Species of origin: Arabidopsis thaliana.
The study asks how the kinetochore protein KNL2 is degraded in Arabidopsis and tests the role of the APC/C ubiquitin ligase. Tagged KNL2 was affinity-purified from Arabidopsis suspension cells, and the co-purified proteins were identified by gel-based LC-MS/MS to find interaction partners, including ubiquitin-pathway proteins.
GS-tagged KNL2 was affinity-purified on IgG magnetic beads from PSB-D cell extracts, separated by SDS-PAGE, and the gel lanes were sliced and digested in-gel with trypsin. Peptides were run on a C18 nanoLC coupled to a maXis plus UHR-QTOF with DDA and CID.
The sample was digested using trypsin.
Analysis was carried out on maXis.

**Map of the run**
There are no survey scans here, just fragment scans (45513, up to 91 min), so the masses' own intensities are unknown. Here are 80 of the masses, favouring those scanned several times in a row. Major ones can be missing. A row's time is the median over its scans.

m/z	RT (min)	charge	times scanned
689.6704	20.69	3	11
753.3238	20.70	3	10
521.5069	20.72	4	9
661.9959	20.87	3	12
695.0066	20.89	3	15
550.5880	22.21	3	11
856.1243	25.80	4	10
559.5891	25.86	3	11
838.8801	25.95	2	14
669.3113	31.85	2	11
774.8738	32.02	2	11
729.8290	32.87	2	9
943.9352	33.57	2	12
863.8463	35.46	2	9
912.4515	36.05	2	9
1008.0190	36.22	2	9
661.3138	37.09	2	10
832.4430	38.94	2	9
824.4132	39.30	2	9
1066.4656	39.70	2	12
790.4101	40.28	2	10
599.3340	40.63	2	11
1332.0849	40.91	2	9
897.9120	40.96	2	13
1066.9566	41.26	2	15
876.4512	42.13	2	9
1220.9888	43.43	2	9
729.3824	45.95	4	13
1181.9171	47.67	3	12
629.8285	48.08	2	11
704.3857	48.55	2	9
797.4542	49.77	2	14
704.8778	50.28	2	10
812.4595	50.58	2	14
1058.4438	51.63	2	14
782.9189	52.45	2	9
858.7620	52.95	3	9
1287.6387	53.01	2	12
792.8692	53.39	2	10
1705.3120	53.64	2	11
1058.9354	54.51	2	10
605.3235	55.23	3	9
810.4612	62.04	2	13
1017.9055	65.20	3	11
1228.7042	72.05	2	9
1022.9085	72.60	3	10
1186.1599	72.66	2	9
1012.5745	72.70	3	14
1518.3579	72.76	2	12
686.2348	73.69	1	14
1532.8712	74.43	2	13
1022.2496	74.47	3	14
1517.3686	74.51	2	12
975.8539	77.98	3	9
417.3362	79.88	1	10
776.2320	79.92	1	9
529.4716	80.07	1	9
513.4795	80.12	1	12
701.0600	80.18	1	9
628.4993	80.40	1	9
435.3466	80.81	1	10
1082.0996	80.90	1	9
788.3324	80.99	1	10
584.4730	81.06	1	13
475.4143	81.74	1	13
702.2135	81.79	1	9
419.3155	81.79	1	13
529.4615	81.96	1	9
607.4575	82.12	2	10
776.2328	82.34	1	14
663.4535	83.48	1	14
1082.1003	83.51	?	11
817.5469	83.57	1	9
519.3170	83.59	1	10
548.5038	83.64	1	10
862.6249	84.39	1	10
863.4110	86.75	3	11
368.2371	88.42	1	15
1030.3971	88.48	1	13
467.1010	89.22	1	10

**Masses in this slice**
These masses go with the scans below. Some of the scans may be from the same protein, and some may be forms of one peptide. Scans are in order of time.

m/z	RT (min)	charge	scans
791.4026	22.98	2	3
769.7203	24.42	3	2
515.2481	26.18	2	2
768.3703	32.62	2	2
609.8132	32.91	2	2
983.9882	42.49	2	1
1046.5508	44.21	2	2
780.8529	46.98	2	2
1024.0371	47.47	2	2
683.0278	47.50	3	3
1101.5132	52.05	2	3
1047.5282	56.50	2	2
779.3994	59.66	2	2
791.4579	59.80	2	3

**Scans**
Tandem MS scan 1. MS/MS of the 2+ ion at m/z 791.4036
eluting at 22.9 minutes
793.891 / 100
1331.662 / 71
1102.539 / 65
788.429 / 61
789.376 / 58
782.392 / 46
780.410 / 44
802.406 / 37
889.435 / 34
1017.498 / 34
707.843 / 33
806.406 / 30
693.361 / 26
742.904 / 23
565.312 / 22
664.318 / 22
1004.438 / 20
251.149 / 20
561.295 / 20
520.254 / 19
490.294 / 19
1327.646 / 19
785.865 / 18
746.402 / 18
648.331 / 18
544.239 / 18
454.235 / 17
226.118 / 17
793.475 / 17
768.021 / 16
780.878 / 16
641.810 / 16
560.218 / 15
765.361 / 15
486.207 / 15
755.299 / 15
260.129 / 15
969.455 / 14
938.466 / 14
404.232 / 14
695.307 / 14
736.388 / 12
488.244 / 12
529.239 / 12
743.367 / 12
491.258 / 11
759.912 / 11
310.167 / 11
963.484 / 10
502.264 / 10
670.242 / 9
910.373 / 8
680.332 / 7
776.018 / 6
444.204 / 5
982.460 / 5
Marked peaks: b2 (251.149); b5 (565.312); b6 (693.361); b7 (780.410); precursor-H2O++ (782.392); y7 (802.406); y8 (889.435); y9 (1017.498); y12 (1331.662)
Leading candidate: HLSNLQSPSQSVER (prob. 0.90)
From: Nucleoporin-like protein (At5g20200, F4K465)

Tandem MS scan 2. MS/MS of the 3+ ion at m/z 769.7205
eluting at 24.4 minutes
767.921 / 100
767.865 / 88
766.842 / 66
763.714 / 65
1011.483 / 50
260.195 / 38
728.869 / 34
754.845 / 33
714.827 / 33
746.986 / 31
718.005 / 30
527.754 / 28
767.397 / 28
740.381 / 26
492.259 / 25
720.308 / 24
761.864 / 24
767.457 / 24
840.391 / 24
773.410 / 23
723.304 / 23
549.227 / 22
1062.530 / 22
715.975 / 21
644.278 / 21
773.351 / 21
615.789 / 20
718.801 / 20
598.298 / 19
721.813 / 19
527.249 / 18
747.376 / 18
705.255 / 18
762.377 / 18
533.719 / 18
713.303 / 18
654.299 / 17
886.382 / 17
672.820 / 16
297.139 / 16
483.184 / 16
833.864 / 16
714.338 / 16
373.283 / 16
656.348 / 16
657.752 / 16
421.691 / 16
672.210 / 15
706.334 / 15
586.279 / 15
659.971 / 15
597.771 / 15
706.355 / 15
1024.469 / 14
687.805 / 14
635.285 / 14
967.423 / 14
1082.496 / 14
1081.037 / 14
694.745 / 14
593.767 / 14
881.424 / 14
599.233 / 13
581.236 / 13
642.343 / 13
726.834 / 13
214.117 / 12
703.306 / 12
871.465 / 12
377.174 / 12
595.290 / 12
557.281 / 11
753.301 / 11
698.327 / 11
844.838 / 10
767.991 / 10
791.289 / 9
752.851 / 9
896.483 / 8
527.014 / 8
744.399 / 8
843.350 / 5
Marked peaks: y2 (260.195); y3 (373.283); y8++ (492.259); b11++ (598.298); b12-NH3++ (654.299); b13++ (706.334); y12++ (706.355); b14-H2O++ (761.864); precursor-H2O+++ (763.714); y7 (896.483); y17++ (1011.483); b18++ (1024.469); b19++ (1081.037)
Leading candidate: LATTDEHKEAVESEHQEILK (prob. 0.90)
From: NAB domain-containing protein (At1g64330, A0A5S9WRX0)

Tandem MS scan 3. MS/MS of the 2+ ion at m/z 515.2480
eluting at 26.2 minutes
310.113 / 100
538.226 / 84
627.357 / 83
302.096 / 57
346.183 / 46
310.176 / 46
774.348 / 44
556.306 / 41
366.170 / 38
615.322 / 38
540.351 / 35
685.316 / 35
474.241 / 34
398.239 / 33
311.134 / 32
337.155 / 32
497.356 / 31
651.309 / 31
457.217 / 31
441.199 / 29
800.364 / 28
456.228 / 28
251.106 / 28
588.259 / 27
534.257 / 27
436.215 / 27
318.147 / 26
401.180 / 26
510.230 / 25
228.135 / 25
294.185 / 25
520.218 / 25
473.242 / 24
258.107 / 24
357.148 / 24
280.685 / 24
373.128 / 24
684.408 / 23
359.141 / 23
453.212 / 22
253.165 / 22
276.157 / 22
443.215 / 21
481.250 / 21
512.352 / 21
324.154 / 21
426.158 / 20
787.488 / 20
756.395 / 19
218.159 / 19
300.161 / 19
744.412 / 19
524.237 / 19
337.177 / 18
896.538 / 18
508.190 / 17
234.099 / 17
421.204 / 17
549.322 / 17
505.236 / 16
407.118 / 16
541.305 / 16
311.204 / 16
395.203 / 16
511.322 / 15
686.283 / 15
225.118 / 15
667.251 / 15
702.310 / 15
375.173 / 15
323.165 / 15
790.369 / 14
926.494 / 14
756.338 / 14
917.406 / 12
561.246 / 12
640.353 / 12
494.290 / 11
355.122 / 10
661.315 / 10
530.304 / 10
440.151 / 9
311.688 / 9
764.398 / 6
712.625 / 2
Marked peaks: -
Leading candidate: unidentified

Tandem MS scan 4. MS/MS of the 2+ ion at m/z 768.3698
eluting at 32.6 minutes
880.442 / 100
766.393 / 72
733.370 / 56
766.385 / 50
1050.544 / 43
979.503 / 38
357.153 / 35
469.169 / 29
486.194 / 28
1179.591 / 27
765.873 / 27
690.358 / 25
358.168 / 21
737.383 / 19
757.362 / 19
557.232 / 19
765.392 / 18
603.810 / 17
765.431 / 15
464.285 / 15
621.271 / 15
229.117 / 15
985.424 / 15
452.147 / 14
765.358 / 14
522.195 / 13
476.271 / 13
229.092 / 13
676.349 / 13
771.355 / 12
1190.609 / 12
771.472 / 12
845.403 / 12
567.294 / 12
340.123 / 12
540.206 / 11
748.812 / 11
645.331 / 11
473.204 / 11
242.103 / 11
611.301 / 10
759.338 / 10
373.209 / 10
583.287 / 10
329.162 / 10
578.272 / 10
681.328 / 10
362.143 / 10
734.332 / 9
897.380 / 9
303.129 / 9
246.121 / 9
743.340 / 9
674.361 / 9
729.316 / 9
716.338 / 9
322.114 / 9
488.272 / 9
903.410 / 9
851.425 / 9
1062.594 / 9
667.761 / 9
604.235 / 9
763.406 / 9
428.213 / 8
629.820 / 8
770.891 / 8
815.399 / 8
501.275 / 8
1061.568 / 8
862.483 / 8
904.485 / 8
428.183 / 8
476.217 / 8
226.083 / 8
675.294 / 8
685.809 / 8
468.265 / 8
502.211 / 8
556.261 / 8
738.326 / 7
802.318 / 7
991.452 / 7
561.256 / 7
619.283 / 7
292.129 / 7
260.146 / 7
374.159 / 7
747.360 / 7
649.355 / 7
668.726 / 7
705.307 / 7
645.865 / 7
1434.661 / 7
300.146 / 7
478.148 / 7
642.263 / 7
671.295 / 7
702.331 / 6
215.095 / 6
Marked peaks: b2 (229.092); a3 (329.162); b3-NH3 (340.123); b3 (357.153); int QEAV (428.213); b4-NH3 (469.169); y4 (476.271); b4 (486.194); b5-NH3 (540.206); b5 (557.232); y12-H2O++ (645.331); y6 (676.349); y7-NH3 (716.338); y7 (733.370); y8 (880.442); y9 (979.503); y10 (1050.544); y11 (1179.591)
Leading candidate: NNQEAVFGAEESIK (prob. 0.99)
From: AUGMIN subunit 3 (AUG3, Q0WQE7)

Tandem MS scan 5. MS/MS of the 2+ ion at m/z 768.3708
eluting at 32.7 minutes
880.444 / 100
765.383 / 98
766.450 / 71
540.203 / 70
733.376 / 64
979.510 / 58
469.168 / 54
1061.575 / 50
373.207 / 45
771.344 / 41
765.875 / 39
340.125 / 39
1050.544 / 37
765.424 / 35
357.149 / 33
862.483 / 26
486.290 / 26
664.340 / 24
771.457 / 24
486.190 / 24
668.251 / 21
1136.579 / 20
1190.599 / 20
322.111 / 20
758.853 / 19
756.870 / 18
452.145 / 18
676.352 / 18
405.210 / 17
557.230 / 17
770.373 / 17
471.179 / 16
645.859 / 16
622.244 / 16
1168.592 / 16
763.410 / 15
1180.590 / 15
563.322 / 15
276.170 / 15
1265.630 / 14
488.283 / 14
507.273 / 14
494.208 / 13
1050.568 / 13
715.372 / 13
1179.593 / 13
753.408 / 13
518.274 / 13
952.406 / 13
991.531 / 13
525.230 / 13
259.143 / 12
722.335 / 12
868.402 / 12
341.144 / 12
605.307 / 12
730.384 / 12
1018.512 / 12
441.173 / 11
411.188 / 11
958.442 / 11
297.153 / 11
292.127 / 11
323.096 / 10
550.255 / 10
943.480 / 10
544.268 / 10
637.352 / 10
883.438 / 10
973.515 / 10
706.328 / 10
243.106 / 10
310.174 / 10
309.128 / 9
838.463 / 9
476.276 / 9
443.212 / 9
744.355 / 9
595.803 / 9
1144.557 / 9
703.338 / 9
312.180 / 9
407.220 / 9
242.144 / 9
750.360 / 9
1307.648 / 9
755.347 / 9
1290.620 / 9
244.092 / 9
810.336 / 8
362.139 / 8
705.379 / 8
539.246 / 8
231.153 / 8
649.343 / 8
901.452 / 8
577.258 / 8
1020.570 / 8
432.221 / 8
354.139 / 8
The same precursor as scan 4 and at about the same time. Recurring here: scan 4's b5, y4, y6, y7, y8, y9, y10 and y11.
Marked peaks: b3-NH3 (340.125); b3 (357.149); b4-NH3 (469.168); y4 (476.276); b4 (486.190); b5-NH3 (540.203); b5 (557.230); y5 (605.307); y6 (676.352); y7-H2O (715.372); y7 (733.376); y8 (880.444); y9 (979.510); y10 (1050.544); y11 (1179.593); y11 13C (1180.590); y12-NH3 (1290.620); y12 (1307.648)
Leading candidate: NNQEAVFGAEESIK (prob. 0.99)
From: AUGMIN subunit 3 (AUG3, Q0WQE7)

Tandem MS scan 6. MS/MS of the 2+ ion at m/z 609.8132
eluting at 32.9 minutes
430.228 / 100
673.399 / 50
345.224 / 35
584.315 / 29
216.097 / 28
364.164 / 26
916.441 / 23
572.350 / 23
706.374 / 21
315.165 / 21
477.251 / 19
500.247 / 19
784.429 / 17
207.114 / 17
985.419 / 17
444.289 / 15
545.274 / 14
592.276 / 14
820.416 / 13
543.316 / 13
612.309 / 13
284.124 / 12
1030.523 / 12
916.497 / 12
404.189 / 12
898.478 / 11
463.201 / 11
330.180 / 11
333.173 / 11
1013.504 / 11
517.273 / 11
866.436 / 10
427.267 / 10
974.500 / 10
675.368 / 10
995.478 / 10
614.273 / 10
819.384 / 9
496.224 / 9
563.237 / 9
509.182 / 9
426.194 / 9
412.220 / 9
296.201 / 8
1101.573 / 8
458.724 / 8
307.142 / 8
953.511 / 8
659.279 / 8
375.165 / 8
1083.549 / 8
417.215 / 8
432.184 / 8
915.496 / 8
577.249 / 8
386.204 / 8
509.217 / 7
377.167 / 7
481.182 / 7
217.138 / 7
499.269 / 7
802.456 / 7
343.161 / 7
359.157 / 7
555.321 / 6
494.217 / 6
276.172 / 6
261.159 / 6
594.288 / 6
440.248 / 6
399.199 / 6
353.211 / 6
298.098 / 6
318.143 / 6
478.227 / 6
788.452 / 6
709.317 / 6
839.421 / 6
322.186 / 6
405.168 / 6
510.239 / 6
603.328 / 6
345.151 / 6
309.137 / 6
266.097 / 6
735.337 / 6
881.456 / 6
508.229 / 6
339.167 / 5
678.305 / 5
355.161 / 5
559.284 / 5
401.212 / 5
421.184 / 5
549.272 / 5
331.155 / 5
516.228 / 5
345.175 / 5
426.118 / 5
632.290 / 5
Marked peaks: a2 (217.138); int PGE (284.124); y3-H2O (315.165); y3 (333.173); y6-NH3++ (345.175); int PNY (375.165); b4 (399.199); y4-H2O (412.220); y4 (430.228); int GPNY (432.184); b5-NH3 (496.224); y5 (543.316); b6-NH3 (659.279); y6 (706.374); y7 (820.416); y9 (974.500)
Leading candidate: IMGPNYIPGEK (prob. 0.99)
From: Elongation factor 2 (LOS1, Q9ASR1)

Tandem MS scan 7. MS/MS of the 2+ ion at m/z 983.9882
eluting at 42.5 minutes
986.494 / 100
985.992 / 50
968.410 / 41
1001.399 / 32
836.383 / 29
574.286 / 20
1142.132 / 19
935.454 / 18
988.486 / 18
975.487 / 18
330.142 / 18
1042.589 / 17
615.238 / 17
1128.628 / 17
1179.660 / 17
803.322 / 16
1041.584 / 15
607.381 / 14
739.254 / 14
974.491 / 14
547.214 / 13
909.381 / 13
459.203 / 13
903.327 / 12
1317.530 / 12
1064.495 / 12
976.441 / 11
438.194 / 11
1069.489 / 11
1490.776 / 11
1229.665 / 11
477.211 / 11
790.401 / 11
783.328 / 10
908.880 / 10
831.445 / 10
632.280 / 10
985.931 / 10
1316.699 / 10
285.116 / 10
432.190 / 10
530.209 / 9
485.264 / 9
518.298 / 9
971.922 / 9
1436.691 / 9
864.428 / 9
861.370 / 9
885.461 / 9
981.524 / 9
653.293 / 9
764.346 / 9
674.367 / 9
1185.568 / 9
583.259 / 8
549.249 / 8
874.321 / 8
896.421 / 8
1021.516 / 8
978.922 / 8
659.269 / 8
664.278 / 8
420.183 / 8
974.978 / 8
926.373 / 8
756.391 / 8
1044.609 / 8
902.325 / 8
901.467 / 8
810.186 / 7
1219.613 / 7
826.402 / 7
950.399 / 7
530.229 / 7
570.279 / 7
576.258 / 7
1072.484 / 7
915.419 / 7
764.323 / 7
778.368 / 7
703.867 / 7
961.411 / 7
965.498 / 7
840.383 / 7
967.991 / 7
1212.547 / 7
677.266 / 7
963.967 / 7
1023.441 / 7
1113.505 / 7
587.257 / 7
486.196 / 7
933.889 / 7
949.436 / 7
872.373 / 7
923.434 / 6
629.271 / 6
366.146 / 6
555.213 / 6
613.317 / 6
Marked peaks: b3 (330.142); b4-H2O (459.203); b4 (477.211); b5-NH3 (547.214); y8 (831.445); b9 (926.373); precursor-H2O++ (974.978); precursor-NH3++ (975.487); b10 (1023.441); y10 (1041.584); y10 13C (1042.589); y11 (1128.628); y12 (1229.665); y13 (1316.699); y15 (1490.776)
Leading candidate: NNTFSSSTSPINSLLAEGK (prob. 0.90)
From: Uncharacterized protein (AXX17_At3g44550, A0A178V8C7)

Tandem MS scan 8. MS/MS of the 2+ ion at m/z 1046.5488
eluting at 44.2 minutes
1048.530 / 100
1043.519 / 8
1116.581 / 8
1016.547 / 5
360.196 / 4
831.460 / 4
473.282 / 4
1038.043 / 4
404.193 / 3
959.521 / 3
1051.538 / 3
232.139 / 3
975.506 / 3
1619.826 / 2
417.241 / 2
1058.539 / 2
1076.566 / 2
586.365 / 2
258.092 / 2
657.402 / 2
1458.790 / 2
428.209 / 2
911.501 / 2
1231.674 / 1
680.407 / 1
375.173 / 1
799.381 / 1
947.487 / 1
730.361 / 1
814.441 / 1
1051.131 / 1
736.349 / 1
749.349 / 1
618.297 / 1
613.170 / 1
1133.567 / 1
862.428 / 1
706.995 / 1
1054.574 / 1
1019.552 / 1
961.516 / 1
Marked peaks: y2 (232.139); y3 (360.196); y4 (473.282); y5 (586.365); y6 (657.402); b6 (749.349); y8-NH3 (814.441); y8 (831.460); b7 (862.428); y9 (959.521); b8 (975.506); y10 (1016.547); precursor-NH3++ (1038.043); b9-H2O (1058.539); b9 (1076.566); b10 (1133.567); y14 (1458.790); b15 (1619.826)
Leading candidate: LQTQYDLLTGQSSALIQGR (prob. 0.90)
From: AUGMIN subunit 3 (AUG3, Q0WQE7)

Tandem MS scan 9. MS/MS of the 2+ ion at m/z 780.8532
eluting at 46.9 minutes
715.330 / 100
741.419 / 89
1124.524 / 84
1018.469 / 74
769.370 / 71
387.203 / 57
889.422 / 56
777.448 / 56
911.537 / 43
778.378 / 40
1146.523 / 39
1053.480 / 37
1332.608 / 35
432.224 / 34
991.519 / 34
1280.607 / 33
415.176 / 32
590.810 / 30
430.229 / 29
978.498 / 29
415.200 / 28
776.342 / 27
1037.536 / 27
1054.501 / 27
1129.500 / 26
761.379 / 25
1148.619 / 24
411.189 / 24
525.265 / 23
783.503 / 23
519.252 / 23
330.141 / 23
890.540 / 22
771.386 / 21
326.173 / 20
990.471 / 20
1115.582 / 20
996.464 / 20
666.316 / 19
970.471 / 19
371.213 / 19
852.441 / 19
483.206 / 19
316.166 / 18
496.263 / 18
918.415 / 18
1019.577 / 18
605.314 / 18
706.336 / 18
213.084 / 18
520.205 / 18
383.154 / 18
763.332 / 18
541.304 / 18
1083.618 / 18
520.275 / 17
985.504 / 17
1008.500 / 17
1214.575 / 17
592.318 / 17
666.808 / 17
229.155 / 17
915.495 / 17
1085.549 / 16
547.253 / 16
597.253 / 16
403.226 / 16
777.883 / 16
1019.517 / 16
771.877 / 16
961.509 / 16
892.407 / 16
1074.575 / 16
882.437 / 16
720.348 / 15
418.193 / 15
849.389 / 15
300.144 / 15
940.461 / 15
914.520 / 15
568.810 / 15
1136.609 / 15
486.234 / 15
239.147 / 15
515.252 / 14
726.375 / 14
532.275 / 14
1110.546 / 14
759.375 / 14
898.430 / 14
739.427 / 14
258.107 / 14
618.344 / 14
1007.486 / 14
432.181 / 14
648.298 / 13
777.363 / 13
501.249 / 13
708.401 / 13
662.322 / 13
Marked peaks: y3 (403.226); b3 (415.176); y4-NH3 (515.252); y4 (532.275); y10++ (666.808); y11-H2O++ (706.336); y11++ (715.330); y6 (776.342); y7 (889.422); y8 (1018.469); y9-NH3 (1129.500); y9 (1146.523); y10 (1332.608)
Leading candidate: MPWQELEDEIDR (prob. 0.99)
From: Exocyst complex component EXO70B1 (EXO70B1, Q9FGH9)

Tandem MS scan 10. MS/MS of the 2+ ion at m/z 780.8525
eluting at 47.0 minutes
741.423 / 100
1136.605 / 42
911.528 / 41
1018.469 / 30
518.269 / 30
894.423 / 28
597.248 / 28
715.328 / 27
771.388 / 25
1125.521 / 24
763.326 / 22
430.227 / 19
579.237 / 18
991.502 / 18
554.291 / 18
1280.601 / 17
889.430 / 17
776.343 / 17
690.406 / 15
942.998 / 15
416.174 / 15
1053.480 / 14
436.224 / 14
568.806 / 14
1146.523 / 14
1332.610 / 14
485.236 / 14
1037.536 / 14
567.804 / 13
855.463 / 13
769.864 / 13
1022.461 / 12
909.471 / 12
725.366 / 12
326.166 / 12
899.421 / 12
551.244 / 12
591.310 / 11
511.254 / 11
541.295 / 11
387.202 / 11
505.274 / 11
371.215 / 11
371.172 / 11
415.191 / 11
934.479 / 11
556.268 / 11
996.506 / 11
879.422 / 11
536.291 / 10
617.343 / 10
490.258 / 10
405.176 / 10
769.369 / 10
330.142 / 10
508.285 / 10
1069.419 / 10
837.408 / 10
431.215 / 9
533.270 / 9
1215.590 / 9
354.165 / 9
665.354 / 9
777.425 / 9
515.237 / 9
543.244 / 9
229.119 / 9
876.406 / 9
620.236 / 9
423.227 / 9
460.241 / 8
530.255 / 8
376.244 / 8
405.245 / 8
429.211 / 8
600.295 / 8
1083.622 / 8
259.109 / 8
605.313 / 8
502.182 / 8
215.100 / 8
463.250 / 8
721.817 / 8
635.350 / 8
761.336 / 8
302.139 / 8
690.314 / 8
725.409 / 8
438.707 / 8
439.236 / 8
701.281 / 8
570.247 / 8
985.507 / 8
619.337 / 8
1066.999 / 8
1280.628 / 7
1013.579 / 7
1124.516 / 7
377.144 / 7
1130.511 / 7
The same precursor as scan 9 and at about the same time. The peaks in common include that scan's y6, y7, y8, y9, y10 and y11++.
Marked peaks: y4-NH3 (515.237); b4 (543.244); y11++ (715.328); y6 (776.343); y7 (889.430); y8 (1018.469); y9 (1146.523); y10 (1332.610)
Leading candidate: MPWQELEDEIDR (prob. 0.90)
From: Exocyst complex component EXO70B1 (EXO70B1, Q9FGH9)

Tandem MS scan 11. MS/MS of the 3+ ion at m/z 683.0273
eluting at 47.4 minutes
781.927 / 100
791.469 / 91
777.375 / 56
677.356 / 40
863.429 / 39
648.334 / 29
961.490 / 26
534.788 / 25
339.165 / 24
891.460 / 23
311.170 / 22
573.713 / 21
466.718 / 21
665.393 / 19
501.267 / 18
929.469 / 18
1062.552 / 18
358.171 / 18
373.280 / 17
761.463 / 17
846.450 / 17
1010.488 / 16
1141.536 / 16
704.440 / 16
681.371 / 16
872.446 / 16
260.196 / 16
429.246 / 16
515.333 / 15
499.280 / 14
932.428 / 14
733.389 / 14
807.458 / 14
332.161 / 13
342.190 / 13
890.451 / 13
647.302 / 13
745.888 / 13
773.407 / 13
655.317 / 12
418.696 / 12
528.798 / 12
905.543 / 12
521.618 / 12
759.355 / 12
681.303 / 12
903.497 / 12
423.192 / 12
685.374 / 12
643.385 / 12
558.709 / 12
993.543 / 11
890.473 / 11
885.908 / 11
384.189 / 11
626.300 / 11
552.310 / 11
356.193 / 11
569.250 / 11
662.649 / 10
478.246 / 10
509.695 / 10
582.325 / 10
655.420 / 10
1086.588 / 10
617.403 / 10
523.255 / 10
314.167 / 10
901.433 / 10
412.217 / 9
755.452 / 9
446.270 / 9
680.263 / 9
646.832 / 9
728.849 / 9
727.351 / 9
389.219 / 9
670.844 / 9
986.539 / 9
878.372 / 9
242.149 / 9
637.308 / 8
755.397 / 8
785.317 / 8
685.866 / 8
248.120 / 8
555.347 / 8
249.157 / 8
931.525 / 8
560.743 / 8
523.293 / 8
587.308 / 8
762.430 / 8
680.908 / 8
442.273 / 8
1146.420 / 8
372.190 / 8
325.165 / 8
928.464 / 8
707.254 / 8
Marked peaks: b3 (242.149); b5-H2O (412.217); y4-NH3 (429.246); y4 (446.270); b6 (501.267); y10-NH3++ (523.255); b7-H2O (582.325); y6 (648.334); precursor-NH3+++ (677.356); y7-H2O (759.355); y7 (777.375); b10 (872.446); y8 (890.451); y9 (961.490); y10 (1062.552); b12 (1086.588)
Leading candidate: VAATSAVSGQITAIEDSLSAR (prob. 0.90)
From: AUGMIN subunit 3 (AUG3, Q0WQE7)

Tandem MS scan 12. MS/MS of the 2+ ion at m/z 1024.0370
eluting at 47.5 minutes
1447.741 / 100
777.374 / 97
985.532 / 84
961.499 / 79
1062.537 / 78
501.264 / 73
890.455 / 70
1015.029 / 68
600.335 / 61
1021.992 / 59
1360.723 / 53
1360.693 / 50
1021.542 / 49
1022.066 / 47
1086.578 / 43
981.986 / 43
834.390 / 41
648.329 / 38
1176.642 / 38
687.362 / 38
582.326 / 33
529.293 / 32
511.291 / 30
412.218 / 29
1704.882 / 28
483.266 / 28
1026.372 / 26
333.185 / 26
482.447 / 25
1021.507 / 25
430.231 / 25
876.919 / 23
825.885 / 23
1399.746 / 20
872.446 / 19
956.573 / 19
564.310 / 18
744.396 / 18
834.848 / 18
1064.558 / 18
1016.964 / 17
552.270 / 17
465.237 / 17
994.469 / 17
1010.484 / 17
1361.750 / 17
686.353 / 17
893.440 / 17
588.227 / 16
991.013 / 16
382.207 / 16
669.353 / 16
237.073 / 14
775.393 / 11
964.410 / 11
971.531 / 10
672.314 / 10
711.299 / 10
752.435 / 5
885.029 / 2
The same neutral mass as scan 11, at another charge and at about the same time. Recurring here: that scan's b6, b10, b12, y6, y7, y8, y9 and y10.
Marked peaks: y3 (333.185); b5-H2O (412.218); b5 (430.231); b6-H2O (483.266); b6 (501.264); b7-H2O (582.326); b7 (600.335); y6 (648.329); b8-H2O (669.353); b8 (687.362); b9 (744.396); y7 (777.374); b10 (872.446); y8 (890.455); y9 (961.499); b11 (985.532); precursor-H2O++ (1015.029); y10 (1062.537); b12 (1086.578); y13 (1360.693); b15 (1399.746); y14 (1447.741); y17 (1704.882)
Leading candidate: VAATSAVSGQITAIEDSLSAR (prob. 0.99)
From: AUGMIN subunit 3 (AUG3, Q0WQE7)

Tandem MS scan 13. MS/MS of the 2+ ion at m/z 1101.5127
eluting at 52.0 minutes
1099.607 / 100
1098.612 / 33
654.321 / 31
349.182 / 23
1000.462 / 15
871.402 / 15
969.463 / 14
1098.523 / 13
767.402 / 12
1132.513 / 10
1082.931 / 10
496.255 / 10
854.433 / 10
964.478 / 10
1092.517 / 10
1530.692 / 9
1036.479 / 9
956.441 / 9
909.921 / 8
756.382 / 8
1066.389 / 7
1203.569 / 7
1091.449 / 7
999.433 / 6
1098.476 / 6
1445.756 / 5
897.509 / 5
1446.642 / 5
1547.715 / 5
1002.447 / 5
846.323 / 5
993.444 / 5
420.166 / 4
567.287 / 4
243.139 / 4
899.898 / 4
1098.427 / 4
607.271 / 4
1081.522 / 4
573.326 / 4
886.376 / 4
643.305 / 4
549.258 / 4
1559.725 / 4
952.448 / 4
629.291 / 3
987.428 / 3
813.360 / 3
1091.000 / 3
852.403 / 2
Marked peaks: y3 (349.182); y4 (496.255); y5 (567.287); y6 (654.321); b7 (756.382); y7 (767.402); y8 (854.433); b8 (871.402); y16-H2O++ (886.376); y9-NH3 (952.448); y9 (969.463); precursor-H2O++ (1092.517); y10 (1132.513); y11 (1203.569); y13 (1446.642); b14-H2O (1530.692); y14 (1559.725)
Leading candidate: LLEGDDLDQAYDSISAFSSR (prob. 0.99)
From: AUGMIN subunit 3 (AUG3, Q0WQE7)

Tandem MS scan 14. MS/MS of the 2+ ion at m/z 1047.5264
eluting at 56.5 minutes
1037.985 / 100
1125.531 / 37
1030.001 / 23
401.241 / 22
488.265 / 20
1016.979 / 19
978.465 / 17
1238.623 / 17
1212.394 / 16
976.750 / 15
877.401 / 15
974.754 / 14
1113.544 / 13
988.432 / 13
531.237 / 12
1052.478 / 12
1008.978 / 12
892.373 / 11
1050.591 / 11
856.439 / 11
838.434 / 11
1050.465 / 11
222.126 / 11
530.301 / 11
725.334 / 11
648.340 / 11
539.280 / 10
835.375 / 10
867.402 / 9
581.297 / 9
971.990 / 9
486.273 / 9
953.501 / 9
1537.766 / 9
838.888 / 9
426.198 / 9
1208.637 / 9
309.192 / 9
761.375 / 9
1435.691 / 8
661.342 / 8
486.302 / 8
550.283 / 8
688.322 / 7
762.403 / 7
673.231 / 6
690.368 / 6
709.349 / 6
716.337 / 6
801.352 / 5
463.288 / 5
Marked peaks: b5-H2O (426.198); b6-H2O (539.280); y5 (648.340); b8-H2O (725.334); y6 (762.403); b9-H2O (838.434); b9 (856.439); y7 (877.401); y8 (978.465); y9 (1125.531); y10 (1238.623); y13 (1537.766)
Leading candidate: EGVGTLGELIFTDNSSWIR (prob. 0.90)
From: Calmodulin-binding protein 60 C (CBP60C, C0SV51)

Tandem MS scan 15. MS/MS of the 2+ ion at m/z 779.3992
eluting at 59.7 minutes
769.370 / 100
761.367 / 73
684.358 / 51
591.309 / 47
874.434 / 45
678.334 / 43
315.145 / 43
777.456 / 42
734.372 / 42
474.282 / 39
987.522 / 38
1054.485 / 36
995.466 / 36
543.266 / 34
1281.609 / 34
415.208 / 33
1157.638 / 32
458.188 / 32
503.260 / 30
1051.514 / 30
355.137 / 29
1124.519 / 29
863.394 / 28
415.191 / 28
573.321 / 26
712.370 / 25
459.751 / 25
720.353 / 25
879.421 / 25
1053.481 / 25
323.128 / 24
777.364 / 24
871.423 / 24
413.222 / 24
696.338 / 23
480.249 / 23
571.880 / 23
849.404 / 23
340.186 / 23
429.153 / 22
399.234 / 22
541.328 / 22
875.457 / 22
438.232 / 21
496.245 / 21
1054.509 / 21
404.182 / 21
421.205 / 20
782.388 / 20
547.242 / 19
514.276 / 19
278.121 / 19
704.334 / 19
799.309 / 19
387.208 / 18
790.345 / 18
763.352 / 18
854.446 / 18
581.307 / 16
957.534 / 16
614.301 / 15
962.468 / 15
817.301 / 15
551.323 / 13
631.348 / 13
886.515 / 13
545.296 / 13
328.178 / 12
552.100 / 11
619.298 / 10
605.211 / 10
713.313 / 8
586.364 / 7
Marked peaks: b5 (458.188); y3 (474.282); b7 (684.358); y5 (704.334); y6 (761.367); b9 (854.446); y7 (874.434); y8 (987.522); y10 (1157.638)
Leading candidate: DGDLGLLLGDDWIR (prob. 0.99)
From: Exocyst complex component EXO70B1 (EXO70B1, Q9FGH9)

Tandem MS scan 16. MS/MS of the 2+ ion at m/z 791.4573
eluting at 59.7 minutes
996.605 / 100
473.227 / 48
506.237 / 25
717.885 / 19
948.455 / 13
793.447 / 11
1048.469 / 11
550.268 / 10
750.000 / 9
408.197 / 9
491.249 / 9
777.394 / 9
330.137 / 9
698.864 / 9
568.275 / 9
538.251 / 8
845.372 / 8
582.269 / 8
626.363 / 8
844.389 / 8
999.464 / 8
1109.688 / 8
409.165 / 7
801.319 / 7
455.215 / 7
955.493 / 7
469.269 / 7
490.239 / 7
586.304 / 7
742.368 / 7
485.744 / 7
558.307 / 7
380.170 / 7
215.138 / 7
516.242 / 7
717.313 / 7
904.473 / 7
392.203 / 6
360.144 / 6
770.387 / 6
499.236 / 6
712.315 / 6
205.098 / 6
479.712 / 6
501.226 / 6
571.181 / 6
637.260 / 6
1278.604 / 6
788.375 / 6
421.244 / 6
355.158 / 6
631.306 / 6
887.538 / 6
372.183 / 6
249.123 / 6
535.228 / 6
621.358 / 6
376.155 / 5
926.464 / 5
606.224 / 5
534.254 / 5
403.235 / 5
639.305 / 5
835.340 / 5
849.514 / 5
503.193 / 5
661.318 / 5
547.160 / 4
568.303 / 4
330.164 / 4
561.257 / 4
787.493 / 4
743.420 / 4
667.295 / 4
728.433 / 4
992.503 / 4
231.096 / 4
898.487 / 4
Marked peaks: b2 (231.096); b3 (360.144); b4-H2O (455.215); b4 (473.227); a5 (558.307); b5-H2O (568.303); b5 (586.304); y9 (996.605); y10 (1109.688)
Leading candidate: TEELLPLLDILANK (prob. 0.90)
From: Ankyrin repeat domain-containing protein (Q9LRM8)

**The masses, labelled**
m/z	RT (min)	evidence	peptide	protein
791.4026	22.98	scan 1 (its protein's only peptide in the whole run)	HLSNLQSPSQSVER	Nucleoporin-like protein (F4K465) (rests on one peptide)
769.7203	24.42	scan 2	LATTDEHKEAVESEHQEILK	NAB domain-containing protein (A0A5S9WRX0)
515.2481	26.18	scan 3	unlabelled	-
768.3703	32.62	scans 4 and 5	NNQEAVFGAEESIK	AUG3
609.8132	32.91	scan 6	IMGPNYIPGEK	LOS1
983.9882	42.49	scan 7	NNTFSSSTSPINSLLAEGK	Uncharacterized protein (A0A178V8C7)
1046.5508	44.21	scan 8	LQTQYDLLTGQSSALIQGR	AUG3
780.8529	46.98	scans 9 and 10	MPWQELEDEIDR	EXO70B1
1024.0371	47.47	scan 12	VAATSAVSGQITAIEDSLSAR	AUG3
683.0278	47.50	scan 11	VAATSAVSGQITAIEDSLSAR	AUG3
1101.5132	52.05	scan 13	LLEGDDLDQAYDSISAFSSR	AUG3
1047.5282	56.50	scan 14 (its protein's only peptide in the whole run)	EGVGTLGELIFTDNSSWIR	CBP60C (rests on one peptide)
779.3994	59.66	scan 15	DGDLGLLLGDDWIR	EXO70B1
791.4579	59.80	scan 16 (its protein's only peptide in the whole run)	TEELLPLLDILANK	Ankyrin repeat domain-containing protein (Q9LRM8) (rests on one peptide)

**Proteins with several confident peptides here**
- Scans 4, 5, 8, 11, 12 and 13: 4 peptides of AUGMIN subunit 3 (AUG3, Q0WQE7). These scans cover residues 69-88, 90-103, 126-144 and 148-168 of its 617 residues.
- Scans 9, 10 and 15: 2 peptides of Exocyst complex component EXO70B1 (EXO70B1, Q9FGH9). These scans cover residues 255-266 and 482-495 of its 624 residues.